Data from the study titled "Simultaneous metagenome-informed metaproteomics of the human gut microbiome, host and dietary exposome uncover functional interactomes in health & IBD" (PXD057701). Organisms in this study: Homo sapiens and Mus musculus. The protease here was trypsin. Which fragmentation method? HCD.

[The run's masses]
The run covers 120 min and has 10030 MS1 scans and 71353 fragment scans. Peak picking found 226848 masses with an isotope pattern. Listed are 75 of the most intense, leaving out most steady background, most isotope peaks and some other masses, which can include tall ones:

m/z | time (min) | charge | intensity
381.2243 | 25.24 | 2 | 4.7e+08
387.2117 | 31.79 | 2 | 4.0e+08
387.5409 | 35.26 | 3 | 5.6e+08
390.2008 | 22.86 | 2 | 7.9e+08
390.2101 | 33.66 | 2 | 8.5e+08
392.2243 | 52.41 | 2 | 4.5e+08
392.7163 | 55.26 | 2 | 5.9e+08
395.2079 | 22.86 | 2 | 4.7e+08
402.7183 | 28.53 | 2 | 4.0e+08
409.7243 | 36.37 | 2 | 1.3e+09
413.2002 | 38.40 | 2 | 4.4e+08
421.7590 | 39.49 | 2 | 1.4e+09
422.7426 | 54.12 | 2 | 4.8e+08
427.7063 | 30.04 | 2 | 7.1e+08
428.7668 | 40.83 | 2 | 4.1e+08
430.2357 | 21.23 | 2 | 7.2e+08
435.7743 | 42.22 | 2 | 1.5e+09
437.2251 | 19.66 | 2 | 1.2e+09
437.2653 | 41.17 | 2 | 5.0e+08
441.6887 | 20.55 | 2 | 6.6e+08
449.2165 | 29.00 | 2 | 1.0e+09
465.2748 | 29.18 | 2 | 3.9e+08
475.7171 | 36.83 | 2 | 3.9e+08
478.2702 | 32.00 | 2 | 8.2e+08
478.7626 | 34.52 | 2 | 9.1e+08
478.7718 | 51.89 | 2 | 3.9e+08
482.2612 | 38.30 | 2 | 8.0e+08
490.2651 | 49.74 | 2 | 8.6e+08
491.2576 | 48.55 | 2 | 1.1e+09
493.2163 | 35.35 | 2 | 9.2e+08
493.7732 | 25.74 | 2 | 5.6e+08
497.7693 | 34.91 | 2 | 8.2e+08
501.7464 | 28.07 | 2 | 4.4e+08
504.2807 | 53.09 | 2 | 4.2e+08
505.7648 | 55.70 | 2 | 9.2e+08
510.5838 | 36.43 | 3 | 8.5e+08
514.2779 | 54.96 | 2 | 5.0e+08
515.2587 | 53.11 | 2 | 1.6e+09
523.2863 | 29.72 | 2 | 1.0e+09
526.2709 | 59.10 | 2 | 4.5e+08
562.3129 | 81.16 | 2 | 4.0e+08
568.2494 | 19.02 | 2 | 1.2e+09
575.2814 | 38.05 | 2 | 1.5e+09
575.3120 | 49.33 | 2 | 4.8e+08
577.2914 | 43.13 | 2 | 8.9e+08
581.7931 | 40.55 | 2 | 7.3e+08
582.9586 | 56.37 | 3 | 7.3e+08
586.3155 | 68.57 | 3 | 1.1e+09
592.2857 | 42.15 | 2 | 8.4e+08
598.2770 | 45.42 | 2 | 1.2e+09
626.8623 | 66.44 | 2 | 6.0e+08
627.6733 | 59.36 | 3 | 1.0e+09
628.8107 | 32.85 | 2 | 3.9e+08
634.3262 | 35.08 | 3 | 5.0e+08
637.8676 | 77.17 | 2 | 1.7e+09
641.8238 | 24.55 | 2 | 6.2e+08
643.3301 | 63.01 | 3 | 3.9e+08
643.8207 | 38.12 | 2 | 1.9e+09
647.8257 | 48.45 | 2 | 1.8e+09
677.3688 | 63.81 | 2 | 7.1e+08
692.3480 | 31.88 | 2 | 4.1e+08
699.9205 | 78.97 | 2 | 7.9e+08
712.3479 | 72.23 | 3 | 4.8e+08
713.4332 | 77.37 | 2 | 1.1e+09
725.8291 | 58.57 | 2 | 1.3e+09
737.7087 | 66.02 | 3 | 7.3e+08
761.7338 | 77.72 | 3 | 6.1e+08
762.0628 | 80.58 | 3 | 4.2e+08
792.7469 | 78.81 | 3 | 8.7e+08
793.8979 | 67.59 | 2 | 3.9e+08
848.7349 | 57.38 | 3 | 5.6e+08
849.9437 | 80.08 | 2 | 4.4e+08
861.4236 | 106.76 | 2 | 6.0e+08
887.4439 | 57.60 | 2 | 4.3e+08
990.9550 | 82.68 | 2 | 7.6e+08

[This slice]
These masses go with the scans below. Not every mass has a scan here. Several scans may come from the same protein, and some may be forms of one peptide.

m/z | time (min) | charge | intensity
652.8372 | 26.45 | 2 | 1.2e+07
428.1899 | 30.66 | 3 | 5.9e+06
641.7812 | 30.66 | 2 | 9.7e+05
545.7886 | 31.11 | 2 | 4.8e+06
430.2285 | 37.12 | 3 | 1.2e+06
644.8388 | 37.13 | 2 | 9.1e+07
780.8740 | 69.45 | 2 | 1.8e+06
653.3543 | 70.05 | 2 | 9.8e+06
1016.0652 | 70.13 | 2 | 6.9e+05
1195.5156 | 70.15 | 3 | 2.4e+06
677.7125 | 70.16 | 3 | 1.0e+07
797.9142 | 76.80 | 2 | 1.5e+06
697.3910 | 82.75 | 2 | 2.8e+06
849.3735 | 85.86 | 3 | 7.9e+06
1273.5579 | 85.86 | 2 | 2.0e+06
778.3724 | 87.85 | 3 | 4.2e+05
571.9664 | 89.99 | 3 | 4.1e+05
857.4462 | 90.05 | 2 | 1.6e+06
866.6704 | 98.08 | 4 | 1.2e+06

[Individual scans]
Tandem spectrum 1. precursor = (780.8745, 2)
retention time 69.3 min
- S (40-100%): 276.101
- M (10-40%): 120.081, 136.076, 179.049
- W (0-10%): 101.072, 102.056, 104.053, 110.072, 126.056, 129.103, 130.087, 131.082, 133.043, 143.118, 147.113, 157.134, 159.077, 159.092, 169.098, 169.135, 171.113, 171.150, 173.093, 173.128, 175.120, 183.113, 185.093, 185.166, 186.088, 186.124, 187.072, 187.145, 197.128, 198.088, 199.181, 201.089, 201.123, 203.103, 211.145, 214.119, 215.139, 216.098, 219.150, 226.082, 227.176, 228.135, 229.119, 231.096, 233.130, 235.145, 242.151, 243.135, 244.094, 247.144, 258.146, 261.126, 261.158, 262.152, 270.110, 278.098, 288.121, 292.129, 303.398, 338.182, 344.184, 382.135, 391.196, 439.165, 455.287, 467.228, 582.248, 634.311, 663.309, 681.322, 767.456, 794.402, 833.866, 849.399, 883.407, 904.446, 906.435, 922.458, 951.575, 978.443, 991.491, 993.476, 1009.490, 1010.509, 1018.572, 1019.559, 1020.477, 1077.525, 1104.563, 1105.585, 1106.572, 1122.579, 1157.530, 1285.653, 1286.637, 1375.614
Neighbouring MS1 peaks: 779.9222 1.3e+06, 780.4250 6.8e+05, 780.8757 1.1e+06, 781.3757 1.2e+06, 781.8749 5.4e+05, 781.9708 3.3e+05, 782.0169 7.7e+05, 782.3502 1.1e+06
Putative peptide: TVHEDVLQSLYPC[Carbamidomethyl]
How sure: 99%
Alternative assignments: n/a
Peak labels:
- imm. Q, 101.072
- imm. E, 102.056
- imm. H, 110.072
- imm. C(cam), 133.043
- imm. Y, 136.076
- a2, 173.128
- y1, 179.049
- b2-H2O, 183.113
- int. QS-H2O, 198.088
- b2, 201.123
- int. QS, 216.098
- int. YP-CO, 233.130
- int. LQ, 242.151
- int. YP, 261.126
- y2, 276.101
- b3, 338.182
- int. HED, 382.135
- y3, 439.165
- b4, 467.228
- b5, 582.248
- b11-H2O 2+, 634.311
- b6-H2O, 663.309
- b6, 681.322
- b7, 794.402
- b8-H2O, 904.446
- b8, 922.458
- b9-H2O, 991.491
- b9, 1009.490
- b10-H2O, 1104.563
- b10, 1122.579
- b11, 1285.653

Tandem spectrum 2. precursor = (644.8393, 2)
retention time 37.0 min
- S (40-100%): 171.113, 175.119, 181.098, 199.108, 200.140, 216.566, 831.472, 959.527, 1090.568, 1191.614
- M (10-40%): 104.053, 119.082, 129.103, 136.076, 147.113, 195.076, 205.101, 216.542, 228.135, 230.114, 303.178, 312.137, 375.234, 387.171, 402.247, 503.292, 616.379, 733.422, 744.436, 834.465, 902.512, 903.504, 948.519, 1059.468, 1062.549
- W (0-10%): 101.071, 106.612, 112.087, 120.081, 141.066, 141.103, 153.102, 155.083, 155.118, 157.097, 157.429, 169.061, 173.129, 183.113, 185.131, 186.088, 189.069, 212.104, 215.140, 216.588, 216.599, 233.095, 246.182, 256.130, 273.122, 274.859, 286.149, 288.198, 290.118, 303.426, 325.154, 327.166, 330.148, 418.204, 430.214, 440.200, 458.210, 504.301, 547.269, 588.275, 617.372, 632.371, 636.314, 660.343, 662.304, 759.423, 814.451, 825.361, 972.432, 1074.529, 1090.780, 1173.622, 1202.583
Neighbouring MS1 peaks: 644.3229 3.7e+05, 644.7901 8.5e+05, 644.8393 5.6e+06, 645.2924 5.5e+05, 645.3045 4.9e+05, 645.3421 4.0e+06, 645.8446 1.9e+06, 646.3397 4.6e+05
Putative peptide: PTMGASQITVQR
How sure: 99%
Alternative assignments: n/a
Peak labels:
- imm. Q, 101.071
- imm. M, 104.053
- imm. R-NH3, 112.087
- a2, 171.113
- y1, 175.119
- b2-H2O, 181.098
- int. MG, 189.069
- b2, 199.108
- int. VQ-CO, 200.140
- int. TM-CO, 205.101
- int. IT, 215.140
- int. VQ, 228.135
- int. TM, 233.095
- y2-NH3, 286.149
- int. TMG, 290.118
- y2, 303.178
- b3-H2O, 312.137
- b3, 330.148
- b4, 387.171
- y3, 402.247
- a5, 430.214
- b5-H2O, 440.200
- b5, 458.210
- y4, 503.292
- y5, 616.379
- y6, 744.436
- y7-NH3, 814.451
- y7, 831.472
- y8, 902.512
- y9, 959.527
- y10, 1090.568
- y11, 1191.614

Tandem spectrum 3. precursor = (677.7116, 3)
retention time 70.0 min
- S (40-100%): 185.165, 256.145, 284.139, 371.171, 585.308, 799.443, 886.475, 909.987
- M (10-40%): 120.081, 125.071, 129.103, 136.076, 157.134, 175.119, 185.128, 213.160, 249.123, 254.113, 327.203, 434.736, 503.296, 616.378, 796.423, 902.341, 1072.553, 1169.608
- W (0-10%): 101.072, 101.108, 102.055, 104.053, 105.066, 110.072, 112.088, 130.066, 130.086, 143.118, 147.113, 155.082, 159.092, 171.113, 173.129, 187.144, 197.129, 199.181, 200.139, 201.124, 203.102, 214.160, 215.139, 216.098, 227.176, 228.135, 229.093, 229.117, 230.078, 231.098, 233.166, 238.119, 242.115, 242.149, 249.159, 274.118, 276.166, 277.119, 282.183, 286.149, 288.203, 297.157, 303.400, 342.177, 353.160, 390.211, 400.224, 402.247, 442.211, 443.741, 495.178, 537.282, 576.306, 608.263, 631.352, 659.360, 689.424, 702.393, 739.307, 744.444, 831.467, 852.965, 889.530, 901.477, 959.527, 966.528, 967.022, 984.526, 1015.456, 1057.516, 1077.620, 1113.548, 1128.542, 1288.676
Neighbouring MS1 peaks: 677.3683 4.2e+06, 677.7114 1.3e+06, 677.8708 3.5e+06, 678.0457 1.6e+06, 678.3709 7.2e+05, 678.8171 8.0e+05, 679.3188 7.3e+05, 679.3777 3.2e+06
Relative to scan 2, the neutral mass is about 742.45 Da heavier. Recurring here: that scan's y1, y3, y4, y5, y6, y7 and y9.
Putative peptide: VINLFRPTMGASQITVQR
How sure: 99%
Alternative assignments: n/a
Peak labels:
- imm. Q, 101.072
- imm. M, 104.053
- imm. R-NH3, 112.088
- imm. F, 120.081
- y1, 175.119
- a2, 185.165
- b2, 213.160
- int. GAS, 216.098
- y2-NH3, 286.149
- b3, 327.203
- y3, 402.247
- y4, 503.296
- y5, 616.378
- y6, 744.444
- y14 2+, 796.423
- y7, 831.467
- y15 2+, 852.965
- y16-NH3 2+, 901.477
- y16 2+, 909.987
- y9, 959.527
- y17 2+, 966.528
- y17 2+ iso1, 967.022
- y10-H2O, 1072.553
- y12, 1288.676
Looks chimeric with: ALPWSPAQINTR/2 at m/z 677.37, with b2 185.128, y2 276.166, b3 282.183, y3 390.211, y5 631.352, y6 702.393, y7 799.443, y8 886.475, y10 1169.608

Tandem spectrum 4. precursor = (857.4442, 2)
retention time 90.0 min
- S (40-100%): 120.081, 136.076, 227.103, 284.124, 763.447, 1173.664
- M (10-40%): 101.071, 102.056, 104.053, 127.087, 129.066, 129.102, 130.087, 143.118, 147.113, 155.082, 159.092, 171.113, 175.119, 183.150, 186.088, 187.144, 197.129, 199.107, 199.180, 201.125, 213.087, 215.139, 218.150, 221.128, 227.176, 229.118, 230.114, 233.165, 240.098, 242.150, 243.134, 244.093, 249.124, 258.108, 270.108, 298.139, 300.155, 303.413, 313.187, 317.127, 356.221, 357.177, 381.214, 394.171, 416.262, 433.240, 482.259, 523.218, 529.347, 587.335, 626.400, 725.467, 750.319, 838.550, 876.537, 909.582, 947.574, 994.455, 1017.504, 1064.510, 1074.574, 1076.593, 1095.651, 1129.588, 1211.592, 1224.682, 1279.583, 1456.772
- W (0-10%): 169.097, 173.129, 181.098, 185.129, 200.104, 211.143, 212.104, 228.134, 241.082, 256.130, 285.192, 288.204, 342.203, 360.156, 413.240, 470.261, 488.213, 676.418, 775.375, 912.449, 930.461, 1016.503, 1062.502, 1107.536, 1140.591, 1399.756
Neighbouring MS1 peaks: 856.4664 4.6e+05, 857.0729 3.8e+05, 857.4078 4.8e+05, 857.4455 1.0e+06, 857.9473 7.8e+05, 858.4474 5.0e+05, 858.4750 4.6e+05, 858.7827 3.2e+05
Putative peptide: EQGPEPEAISFLGALR
How sure: 99%
Alternative assignments: n/a
Peak labels:
- imm. Q, 101.071
- a1, 102.056
- imm. F, 120.081
- y1, 175.119
- a2, 230.114
- b2-H2O, 240.098
- b2-NH3, 241.082
- int. LGA, 242.150
- b2, 258.108
- int. GPE, 284.124
- y2, 288.204
- int. PEA, 298.139
- b4-H2O, 394.171
- y4, 416.262
- b5-H2O, 523.218
- y5, 529.347
- y11 2+, 587.335
- y6, 676.418
- y7, 763.447
- y8, 876.537
- y9, 947.574
- y11, 1173.664
- y13, 1399.756
- y14, 1456.772

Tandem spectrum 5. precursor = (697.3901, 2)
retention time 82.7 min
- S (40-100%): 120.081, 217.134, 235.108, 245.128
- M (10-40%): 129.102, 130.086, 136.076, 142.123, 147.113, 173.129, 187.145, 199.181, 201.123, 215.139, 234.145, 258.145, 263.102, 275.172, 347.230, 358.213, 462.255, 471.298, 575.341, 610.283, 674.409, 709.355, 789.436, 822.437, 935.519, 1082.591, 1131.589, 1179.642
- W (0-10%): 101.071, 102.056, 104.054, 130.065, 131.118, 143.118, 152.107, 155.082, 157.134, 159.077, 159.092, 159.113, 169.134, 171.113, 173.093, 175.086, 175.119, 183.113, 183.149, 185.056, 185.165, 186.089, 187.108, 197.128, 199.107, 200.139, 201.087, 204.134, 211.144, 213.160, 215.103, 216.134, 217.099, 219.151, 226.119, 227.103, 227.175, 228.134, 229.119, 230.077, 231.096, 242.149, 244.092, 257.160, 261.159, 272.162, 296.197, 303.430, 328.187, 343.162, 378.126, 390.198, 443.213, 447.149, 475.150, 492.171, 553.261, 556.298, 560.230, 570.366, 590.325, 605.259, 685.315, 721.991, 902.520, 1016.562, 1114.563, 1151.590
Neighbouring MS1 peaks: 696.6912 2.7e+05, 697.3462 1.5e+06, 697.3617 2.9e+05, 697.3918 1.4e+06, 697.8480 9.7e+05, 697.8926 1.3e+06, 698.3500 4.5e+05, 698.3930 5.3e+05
Putative peptide: LTPFILVGYDQK
How sure: 99%
Alternative assignments: n/a
Peak labels:
- imm. Q, 101.071
- imm. F, 120.081
- y1-H2O, 129.102
- y1-NH3, 130.086
- imm. Y, 136.076
- y1, 147.113
- a2, 187.145
- b2-H2O, 197.128
- b2, 215.139
- y2-H2O, 257.160
- y2-NH3, 258.145
- y2, 275.172
- int. PFI, 358.213
- y3, 390.198
- int. PFIL, 471.298
- y4, 553.261
- int. PFILV, 570.366
- y10 2+, 590.325
- y5, 610.283
- y6, 709.355
- y7, 822.437
- y8, 935.519
- y9, 1082.591
- y10, 1179.642

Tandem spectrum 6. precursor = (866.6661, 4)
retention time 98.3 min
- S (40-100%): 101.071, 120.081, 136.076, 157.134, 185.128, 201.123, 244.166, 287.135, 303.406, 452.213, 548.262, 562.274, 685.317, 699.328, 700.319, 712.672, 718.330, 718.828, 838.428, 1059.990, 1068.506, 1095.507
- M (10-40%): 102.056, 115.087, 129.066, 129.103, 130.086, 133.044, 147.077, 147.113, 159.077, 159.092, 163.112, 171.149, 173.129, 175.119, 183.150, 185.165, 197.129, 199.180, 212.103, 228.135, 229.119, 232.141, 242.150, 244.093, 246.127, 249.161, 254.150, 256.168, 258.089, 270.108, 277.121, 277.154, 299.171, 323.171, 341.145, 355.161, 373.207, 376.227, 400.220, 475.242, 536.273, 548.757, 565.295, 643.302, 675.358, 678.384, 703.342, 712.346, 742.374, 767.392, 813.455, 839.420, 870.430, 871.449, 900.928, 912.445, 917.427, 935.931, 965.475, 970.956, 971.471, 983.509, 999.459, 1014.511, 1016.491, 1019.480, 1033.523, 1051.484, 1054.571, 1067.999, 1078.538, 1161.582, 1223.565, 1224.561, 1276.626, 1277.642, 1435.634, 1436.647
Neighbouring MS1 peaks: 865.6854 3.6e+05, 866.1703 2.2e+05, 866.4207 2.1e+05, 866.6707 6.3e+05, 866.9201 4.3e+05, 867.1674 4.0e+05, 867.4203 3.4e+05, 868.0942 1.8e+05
Putative peptide: GAVAVNEEFLRSYFTEKAASYNGEDDLHMAK as its M+1 isotope
How sure: 55%
Alternative assignments: n/a
Peak labels:
- a2, 101.071
- imm. E, 102.056
- imm. F, 120.081
- b2, 129.066
- y1-H2O, 129.103
- y1-NH3, 130.086
- imm. Y, 136.076
- y1, 147.113
- y2-NH3, 201.123
- b3, 228.135
- b4, 299.171
- b9, 917.427
- b19-H2O 2+, 1033.523
- y19 2+, 1095.507

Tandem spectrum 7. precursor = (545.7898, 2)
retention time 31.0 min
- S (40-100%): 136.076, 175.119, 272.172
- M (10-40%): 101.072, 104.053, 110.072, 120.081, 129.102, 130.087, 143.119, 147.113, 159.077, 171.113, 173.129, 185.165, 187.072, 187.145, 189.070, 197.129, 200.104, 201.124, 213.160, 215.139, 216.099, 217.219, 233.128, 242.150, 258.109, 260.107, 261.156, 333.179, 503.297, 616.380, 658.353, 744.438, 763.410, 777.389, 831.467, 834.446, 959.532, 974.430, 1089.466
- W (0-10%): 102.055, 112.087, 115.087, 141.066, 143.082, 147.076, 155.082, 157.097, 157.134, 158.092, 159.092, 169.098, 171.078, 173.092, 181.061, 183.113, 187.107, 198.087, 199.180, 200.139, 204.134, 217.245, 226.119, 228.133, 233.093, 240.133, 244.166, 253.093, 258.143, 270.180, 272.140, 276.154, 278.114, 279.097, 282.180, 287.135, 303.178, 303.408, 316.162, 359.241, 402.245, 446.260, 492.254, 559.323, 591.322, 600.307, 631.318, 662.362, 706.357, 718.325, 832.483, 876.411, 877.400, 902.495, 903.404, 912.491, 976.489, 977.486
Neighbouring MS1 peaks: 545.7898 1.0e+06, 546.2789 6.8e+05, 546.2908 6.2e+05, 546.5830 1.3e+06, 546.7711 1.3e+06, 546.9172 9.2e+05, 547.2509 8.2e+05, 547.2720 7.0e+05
Relative to scan 2, this peptide measures about 198.10 Da lighter. Shared peaks include scan 2's y1, y2, y3, y4, y5, y6, y7 and y9. Moved by the same mass: scan 2's b4 to 189.070 (b2 here), b5 to 260.107 (b3 here).
Putative peptide: MGASQITVQR
How sure: 99%
Alternative assignments: n/a
Peak labels:
- imm. Q, 101.072
- imm. M, 104.053
- imm. R-NH3, 112.087
- y1-NH3, 158.092
- y1, 175.119
- b2, 189.070
- int. GAS-H2O, 198.087
- int. GAS, 216.099
- b3, 260.107
- int. ASQ, 287.135
- y2, 303.178
- y3, 402.245
- y4, 503.297
- y5, 616.380
- y6, 744.438
- y7, 831.467
- y9, 959.532

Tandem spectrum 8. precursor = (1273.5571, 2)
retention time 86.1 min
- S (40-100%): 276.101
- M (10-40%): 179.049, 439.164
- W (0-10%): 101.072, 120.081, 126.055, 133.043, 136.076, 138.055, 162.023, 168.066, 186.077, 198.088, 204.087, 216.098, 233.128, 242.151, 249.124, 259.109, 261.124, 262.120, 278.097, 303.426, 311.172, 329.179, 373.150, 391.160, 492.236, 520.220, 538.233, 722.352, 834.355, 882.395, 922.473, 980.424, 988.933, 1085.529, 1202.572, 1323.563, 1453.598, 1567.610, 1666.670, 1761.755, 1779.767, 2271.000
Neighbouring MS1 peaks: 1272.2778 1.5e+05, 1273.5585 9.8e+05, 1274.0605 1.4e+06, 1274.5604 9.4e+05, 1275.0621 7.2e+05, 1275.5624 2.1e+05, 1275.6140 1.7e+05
Relative to scan 1, this peptide measures about 985.37 Da heavier. Shared peaks include that scan's y1, y2 and y3. Moved by the same mass: scan 1's b5 to 1567.610 (b13 here), b6 to 1666.670 (b14 here), b7 to 1779.767 (b15 here), b11 to 2271.000 (b19 here).
Putative peptide: EFNFC[Carbamidomethyl]SSNTVHEDVLQSLYPC[Carbamidomethyl]
How sure: 90%
Alternative assignments: n/a
Peak labels:
- imm. Q, 101.072
- imm. F, 120.081
- imm. C(cam), 133.043
- imm. Y, 136.076
- y1, 179.049
- int. NT-H2O, 198.088
- int. NT, 216.098
- int. YP-CO, 233.128
- int. LQ, 242.151
- a2, 249.124
- b2-H2O, 259.109
- int. YP, 261.124
- int. FN, 262.120
- y2, 276.101
- int. LQS-H2O, 311.172
- int. LQS, 329.179
- b3-H2O, 373.150
- b3, 391.160
- y3, 439.164
- b4-H2O, 520.220
- b4, 538.233
- b17-H2O 2+, 988.933
- b13, 1567.610
- b14, 1666.670
- b15-H2O, 1761.755
- b15, 1779.767
- b19, 2271.000

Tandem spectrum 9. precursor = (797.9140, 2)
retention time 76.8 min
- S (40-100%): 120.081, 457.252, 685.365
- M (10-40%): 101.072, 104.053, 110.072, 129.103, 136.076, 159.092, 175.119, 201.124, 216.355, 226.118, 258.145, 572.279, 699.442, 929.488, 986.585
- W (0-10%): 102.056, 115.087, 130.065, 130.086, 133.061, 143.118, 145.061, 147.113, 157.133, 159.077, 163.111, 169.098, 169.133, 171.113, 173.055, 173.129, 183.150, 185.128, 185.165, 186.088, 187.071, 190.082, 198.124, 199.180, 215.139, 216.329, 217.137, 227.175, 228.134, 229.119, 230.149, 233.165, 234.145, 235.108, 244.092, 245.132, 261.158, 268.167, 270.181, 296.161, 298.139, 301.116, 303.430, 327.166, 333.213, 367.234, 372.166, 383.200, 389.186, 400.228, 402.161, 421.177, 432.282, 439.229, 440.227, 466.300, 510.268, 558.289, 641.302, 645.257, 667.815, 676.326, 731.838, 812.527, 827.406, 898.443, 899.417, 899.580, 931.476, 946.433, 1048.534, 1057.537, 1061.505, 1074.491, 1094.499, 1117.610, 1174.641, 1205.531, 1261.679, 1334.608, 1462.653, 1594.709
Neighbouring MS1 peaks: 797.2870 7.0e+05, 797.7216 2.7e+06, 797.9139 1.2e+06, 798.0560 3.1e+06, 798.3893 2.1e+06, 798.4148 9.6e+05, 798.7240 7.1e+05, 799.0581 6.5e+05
Putative peptide: ADFSGMSSIPGLVVSK
How sure: 99%
Alternative assignments: n/a
Peak labels:
- imm. M, 104.053
- imm. F, 120.081
- y1-H2O, 129.103
- y1-NH3, 130.086
- y1, 147.113
- a2, 159.077
- b2, 187.071
- y2, 234.145
- y3, 333.213
- b4, 421.177
- y4, 432.282
- y7, 699.442
- y8, 812.527
- y10, 986.585
- y12, 1174.641
- y13, 1261.679

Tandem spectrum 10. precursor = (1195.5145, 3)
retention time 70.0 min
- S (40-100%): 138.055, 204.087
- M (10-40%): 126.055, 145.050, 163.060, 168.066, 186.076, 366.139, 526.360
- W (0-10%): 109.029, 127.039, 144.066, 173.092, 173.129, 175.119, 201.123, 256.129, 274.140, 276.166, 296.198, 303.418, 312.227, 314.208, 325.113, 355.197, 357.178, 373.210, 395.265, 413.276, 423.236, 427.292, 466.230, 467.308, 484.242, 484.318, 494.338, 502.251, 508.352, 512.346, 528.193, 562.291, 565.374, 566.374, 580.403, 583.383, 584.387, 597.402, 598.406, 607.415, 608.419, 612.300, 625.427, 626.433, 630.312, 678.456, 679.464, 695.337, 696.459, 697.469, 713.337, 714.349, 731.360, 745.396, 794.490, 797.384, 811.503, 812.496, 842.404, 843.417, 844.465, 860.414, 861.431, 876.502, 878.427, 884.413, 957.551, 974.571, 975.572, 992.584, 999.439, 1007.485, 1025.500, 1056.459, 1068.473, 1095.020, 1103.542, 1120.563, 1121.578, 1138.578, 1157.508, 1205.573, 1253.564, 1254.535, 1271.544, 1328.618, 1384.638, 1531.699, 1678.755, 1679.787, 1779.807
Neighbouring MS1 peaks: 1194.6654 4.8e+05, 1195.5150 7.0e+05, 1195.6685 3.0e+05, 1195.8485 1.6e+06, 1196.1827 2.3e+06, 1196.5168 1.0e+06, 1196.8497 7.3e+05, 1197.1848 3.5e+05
Putative peptide: unknown

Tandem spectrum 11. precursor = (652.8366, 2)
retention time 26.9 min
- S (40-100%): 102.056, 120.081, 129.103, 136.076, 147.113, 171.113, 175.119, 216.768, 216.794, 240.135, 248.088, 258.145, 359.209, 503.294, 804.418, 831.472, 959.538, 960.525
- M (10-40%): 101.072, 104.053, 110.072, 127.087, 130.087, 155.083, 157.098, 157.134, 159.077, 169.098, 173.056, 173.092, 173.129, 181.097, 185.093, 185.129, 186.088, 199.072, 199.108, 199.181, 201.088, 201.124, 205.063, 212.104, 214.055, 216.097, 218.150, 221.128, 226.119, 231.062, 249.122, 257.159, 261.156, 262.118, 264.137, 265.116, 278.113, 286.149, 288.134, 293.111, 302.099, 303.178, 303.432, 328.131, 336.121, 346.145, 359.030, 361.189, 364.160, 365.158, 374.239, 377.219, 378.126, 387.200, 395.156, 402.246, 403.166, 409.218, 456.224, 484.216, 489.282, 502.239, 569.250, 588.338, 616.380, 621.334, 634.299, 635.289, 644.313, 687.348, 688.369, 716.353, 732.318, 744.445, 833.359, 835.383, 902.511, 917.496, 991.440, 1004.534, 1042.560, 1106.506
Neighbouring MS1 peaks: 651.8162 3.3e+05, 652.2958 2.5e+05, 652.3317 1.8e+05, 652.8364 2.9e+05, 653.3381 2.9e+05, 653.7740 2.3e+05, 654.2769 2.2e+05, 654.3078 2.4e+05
Compared with scan 2, the neutral mass is about 15.99 Da heavier. The peaks in common include that scan's y2, y3, y4, y5, y6, y7, y8 and y9. Shifted by that mass: scan 2's b3 to 346.145, b4 to 403.166.
Putative peptide: PTM[Oxidation]GASQITVQR
How sure: 99%
Alternative assignments: n/a
Peak labels:
- imm. Q, 101.072
- imm. M, 104.053
- a2, 171.113
- y1, 175.119
- b2-H2O, 181.097
- b2, 199.108
- int. GAS, 216.097
- y2-NH3, 286.149
- y2, 303.178
- b3-H2O, 328.131
- b3, 346.145
- y3, 402.246
- b4, 403.166
- y4, 503.294
- y5, 616.380
- y6, 744.445
- y7, 831.472
- y8, 902.511
- y9, 959.538

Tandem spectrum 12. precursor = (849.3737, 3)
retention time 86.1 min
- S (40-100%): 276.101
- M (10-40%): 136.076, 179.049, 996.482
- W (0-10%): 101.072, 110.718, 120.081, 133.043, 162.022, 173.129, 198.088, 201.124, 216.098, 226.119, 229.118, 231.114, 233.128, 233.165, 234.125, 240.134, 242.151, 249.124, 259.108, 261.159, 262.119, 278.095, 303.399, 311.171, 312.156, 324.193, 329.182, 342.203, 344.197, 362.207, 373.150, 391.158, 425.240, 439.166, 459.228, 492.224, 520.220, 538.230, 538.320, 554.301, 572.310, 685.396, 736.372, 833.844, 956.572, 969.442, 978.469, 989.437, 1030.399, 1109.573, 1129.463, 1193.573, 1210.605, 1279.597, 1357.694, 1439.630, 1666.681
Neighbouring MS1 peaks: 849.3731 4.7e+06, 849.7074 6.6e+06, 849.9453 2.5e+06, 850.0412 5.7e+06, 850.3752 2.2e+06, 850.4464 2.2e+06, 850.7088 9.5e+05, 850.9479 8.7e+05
The same neutral mass as scan 8, at another charge and at about the same time. Recurring here: scan 8's b3, b4, b14, y1, y2 and y3.
Putative peptide: EFNFC[Carbamidomethyl]SSNTVHEDVLQSLYPC[Carbamidomethyl]
How sure: 90%
Alternative assignments: n/a
Peak labels:
- imm. Q, 101.072
- imm. F, 120.081
- imm. C(cam), 133.043
- imm. Y, 136.076
- int. TV-CO, 173.129
- y1, 179.049
- int. NT-H2O, 198.088
- int. TV, 201.124
- int. NT, 216.098
- int. FN-CO, 234.125
- int. LQ, 242.151
- a2, 249.124
- b2-H2O, 259.108
- int. FN, 262.119
- y2, 276.101
- int. LQS-H2O, 311.171
- int. LQS, 329.182
- b3-H2O, 373.150
- b3, 391.158
- y3, 439.166
- b4-H2O, 520.220
- b4, 538.230
- b14 2+, 833.844
- b14, 1666.681
Looks chimeric with: EVIFTIPYTGC[Carbamidomethyl]GTIK/2 at m/z 849.95, with b2 229.118, b3 342.203, y7 736.372, y9 996.482, y10 1109.573

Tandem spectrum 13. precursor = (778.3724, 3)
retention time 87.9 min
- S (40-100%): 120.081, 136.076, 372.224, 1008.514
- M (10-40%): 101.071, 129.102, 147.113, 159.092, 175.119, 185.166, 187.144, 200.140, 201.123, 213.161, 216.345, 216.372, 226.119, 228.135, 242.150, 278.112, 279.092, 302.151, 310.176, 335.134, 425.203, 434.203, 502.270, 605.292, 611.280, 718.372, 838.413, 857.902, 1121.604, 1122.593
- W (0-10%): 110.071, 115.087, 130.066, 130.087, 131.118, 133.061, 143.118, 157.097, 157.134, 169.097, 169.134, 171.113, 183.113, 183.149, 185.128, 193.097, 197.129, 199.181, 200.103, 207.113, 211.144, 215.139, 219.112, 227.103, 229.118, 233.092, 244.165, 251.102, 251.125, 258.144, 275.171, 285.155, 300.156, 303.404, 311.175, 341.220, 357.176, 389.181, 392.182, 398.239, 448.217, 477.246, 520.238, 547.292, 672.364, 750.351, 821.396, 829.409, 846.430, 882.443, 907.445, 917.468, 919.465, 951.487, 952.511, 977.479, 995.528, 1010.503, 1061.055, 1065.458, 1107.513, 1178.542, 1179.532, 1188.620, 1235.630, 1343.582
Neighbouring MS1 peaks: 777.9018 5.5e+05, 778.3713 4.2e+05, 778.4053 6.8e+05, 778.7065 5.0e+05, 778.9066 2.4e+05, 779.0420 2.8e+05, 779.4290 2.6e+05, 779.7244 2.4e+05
Putative peptide: YDLQVPLEHMGMVDAFDPQK
How sure: 90%
Alternative assignments: n/a
Peak labels:
- imm. Q, 101.071
- imm. H, 110.071
- imm. F, 120.081
- y1-H2O, 129.102
- y1-NH3, 130.087
- imm. Y, 136.076
- y1, 147.113
- a2, 251.102
- y2-NH3, 258.144
- y2, 275.171
- int. LQV, 341.220
- int. DLQ, 357.176
- y3, 372.224
- b3, 392.182
- int. PLEH, 477.246
- b4, 520.238
- b10-NH3 2+, 605.292
- y15 2+, 857.902
- y16 2+, 907.445
- y8, 919.465
- y10, 1107.513

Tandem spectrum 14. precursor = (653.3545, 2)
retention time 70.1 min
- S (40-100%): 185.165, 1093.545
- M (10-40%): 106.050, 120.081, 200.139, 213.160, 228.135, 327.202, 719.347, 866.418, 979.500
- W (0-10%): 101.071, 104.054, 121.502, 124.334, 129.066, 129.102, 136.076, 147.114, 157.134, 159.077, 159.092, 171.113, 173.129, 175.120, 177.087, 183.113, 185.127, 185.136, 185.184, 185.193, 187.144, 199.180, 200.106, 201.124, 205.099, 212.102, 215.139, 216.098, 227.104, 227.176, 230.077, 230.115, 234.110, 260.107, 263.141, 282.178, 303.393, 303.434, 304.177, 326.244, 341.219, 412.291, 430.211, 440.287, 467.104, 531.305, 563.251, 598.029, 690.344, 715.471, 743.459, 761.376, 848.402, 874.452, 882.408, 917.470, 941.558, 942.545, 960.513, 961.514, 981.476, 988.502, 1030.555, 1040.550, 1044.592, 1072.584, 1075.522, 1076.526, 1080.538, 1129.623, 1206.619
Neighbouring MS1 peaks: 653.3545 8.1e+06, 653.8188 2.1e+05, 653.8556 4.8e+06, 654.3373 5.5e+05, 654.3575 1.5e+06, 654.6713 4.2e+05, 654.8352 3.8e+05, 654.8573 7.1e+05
Against scan 3, the neutral mass is about 725.42 Da lighter. Shared peaks include that scan's b2 and b3. Shifted by that mass: that scan's y7 to 106.050 (y1 here), y9 to 234.110 (y3 here), y12 to 563.251 (y6 here).
Putative peptide: VINLFRPTMGAS
How sure: 99%
Alternative assignments: n/a
Peak labels:
- int. GA-CO, 101.071
- imm. M, 104.054
- y1, 106.050
- imm. F, 120.081
- int. GA, 129.066
- y2-H2O, 159.077
- y2, 177.087
- a2, 185.165
- int. IN-CO, 200.139
- b2, 213.160
- y3-H2O, 216.098
- int. IN, 228.135
- y3, 234.110
- int. MGA, 260.107
- int. FR, 304.177
- b3, 327.202
- int. INL, 341.219
- a4, 412.291
- b4, 440.287
- int. NLFR, 531.305
- y6, 563.251
- y7, 719.347
- b6, 743.459
- y8-H2O, 848.402
- y8, 866.418
- b8, 941.558
- y9, 979.500
- b9, 1072.584
- y10-H2O, 1075.522
- y10-NH3, 1076.526
- y10, 1093.545
- b10, 1129.623
- y11, 1206.619

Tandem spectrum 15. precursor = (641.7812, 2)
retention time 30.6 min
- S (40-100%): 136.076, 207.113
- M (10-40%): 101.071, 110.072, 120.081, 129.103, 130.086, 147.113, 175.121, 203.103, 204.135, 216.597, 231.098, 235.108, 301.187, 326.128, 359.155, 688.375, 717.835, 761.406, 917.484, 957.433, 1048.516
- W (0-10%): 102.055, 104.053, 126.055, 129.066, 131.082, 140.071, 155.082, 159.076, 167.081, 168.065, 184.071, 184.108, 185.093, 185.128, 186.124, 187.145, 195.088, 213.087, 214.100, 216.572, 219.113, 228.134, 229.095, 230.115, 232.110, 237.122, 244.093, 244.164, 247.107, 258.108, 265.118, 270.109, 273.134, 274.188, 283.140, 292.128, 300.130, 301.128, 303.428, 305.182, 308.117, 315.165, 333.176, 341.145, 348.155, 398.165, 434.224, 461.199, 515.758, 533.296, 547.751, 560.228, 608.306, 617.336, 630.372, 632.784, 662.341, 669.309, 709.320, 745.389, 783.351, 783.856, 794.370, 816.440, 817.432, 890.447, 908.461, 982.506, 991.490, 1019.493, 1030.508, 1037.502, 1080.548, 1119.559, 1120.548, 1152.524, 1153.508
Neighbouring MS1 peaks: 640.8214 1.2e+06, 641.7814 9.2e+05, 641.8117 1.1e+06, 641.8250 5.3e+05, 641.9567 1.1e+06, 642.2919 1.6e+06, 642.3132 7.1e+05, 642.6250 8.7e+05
Putative peptide: MGHYADQFEGK
How sure: 99%
Alternative assignments: n/a
Peak labels:
- imm. Q, 101.071
- imm. E, 102.055
- imm. M, 104.053
- imm. H, 110.072
- imm. F, 120.081
- y1-H2O, 129.103
- y1-NH3, 130.086
- imm. Y, 136.076
- y1, 147.113
- y2-H2O, 186.124
- y2, 204.135
- b3-H2O, 308.117
- y3-H2O, 315.165
- b3, 326.128
- y3, 333.176
- y9 2+, 547.751
- b5, 560.228
- y5, 608.306
- y7, 794.370
- y8, 957.433
Looks chimeric with: TTYTQATQNVR/2 at m/z 641.83, with y1 175.121, b2 203.103, y2 274.188, y5 617.336, y6 688.375, y8 917.484, y9 1080.548

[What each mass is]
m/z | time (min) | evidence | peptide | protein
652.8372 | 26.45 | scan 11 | PTM[Oxidation]GASQITVQR | Pnliprp2
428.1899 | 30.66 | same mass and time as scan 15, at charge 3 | MGHYADQFEGK | Pnliprp2
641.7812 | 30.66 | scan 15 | MGHYADQFEGK | Pnliprp2
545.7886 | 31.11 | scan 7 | MGASQITVQR | Pnliprp2
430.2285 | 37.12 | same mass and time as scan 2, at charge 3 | PTMGASQITVQR | Pnliprp2
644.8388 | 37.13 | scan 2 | PTMGASQITVQR | Pnliprp2
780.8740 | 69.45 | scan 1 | TVHEDVLQSLYPC[Carbamidomethyl] | Pnliprp2
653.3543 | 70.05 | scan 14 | VINLFRPTMGAS | Pnliprp2
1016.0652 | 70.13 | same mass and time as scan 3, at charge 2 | VINLFRPTMGASQITVQR | Pnliprp2
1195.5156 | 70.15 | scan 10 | not assigned | -
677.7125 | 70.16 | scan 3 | VINLFRPTMGASQITVQR | Pnliprp2
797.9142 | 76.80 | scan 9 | ADFSGMSSIPGLVVSK | Serpinb3b
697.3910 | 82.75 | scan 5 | LTPFILVGYDQK | Ca4
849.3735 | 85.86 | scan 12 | EFNFC[Carbamidomethyl]SSNTVHEDVLQSLYPC[Carbamidomethyl] | Pnliprp2
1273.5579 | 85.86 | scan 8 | EFNFC[Carbamidomethyl]SSNTVHEDVLQSLYPC[Carbamidomethyl] | Pnliprp2
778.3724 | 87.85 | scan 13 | YDLQVPLEHMGMVDAFDPQK | Serpinb3b
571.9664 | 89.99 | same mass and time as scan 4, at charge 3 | EQGPEPEAISFLGALR | Slc37a2
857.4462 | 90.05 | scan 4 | EQGPEPEAISFLGALR | Slc37a2
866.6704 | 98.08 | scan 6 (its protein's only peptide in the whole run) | GAVAVNEEFLRSYFTEKAASYNGEDDLHMAK as its M+1 isotope (uncertain) | Dsg2, if the peptide is right (rests on one peptide)

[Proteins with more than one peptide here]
- Scans 1, 2, 3, 7, 8, 11, 12, 14 and 15: 7 peptides of Pancreatic lipase-related protein 2 (Pnliprp2, P17892, Mus musculus). These scans cover residues 339-349, 439-456 and 462-482 of its 482 residues.
- Scans 9 and 13: 2 peptides of Serpin B10 (Serpinb3b, Q8BHL1, Mus musculus). These scans cover residues 290-325 of its 387 residues.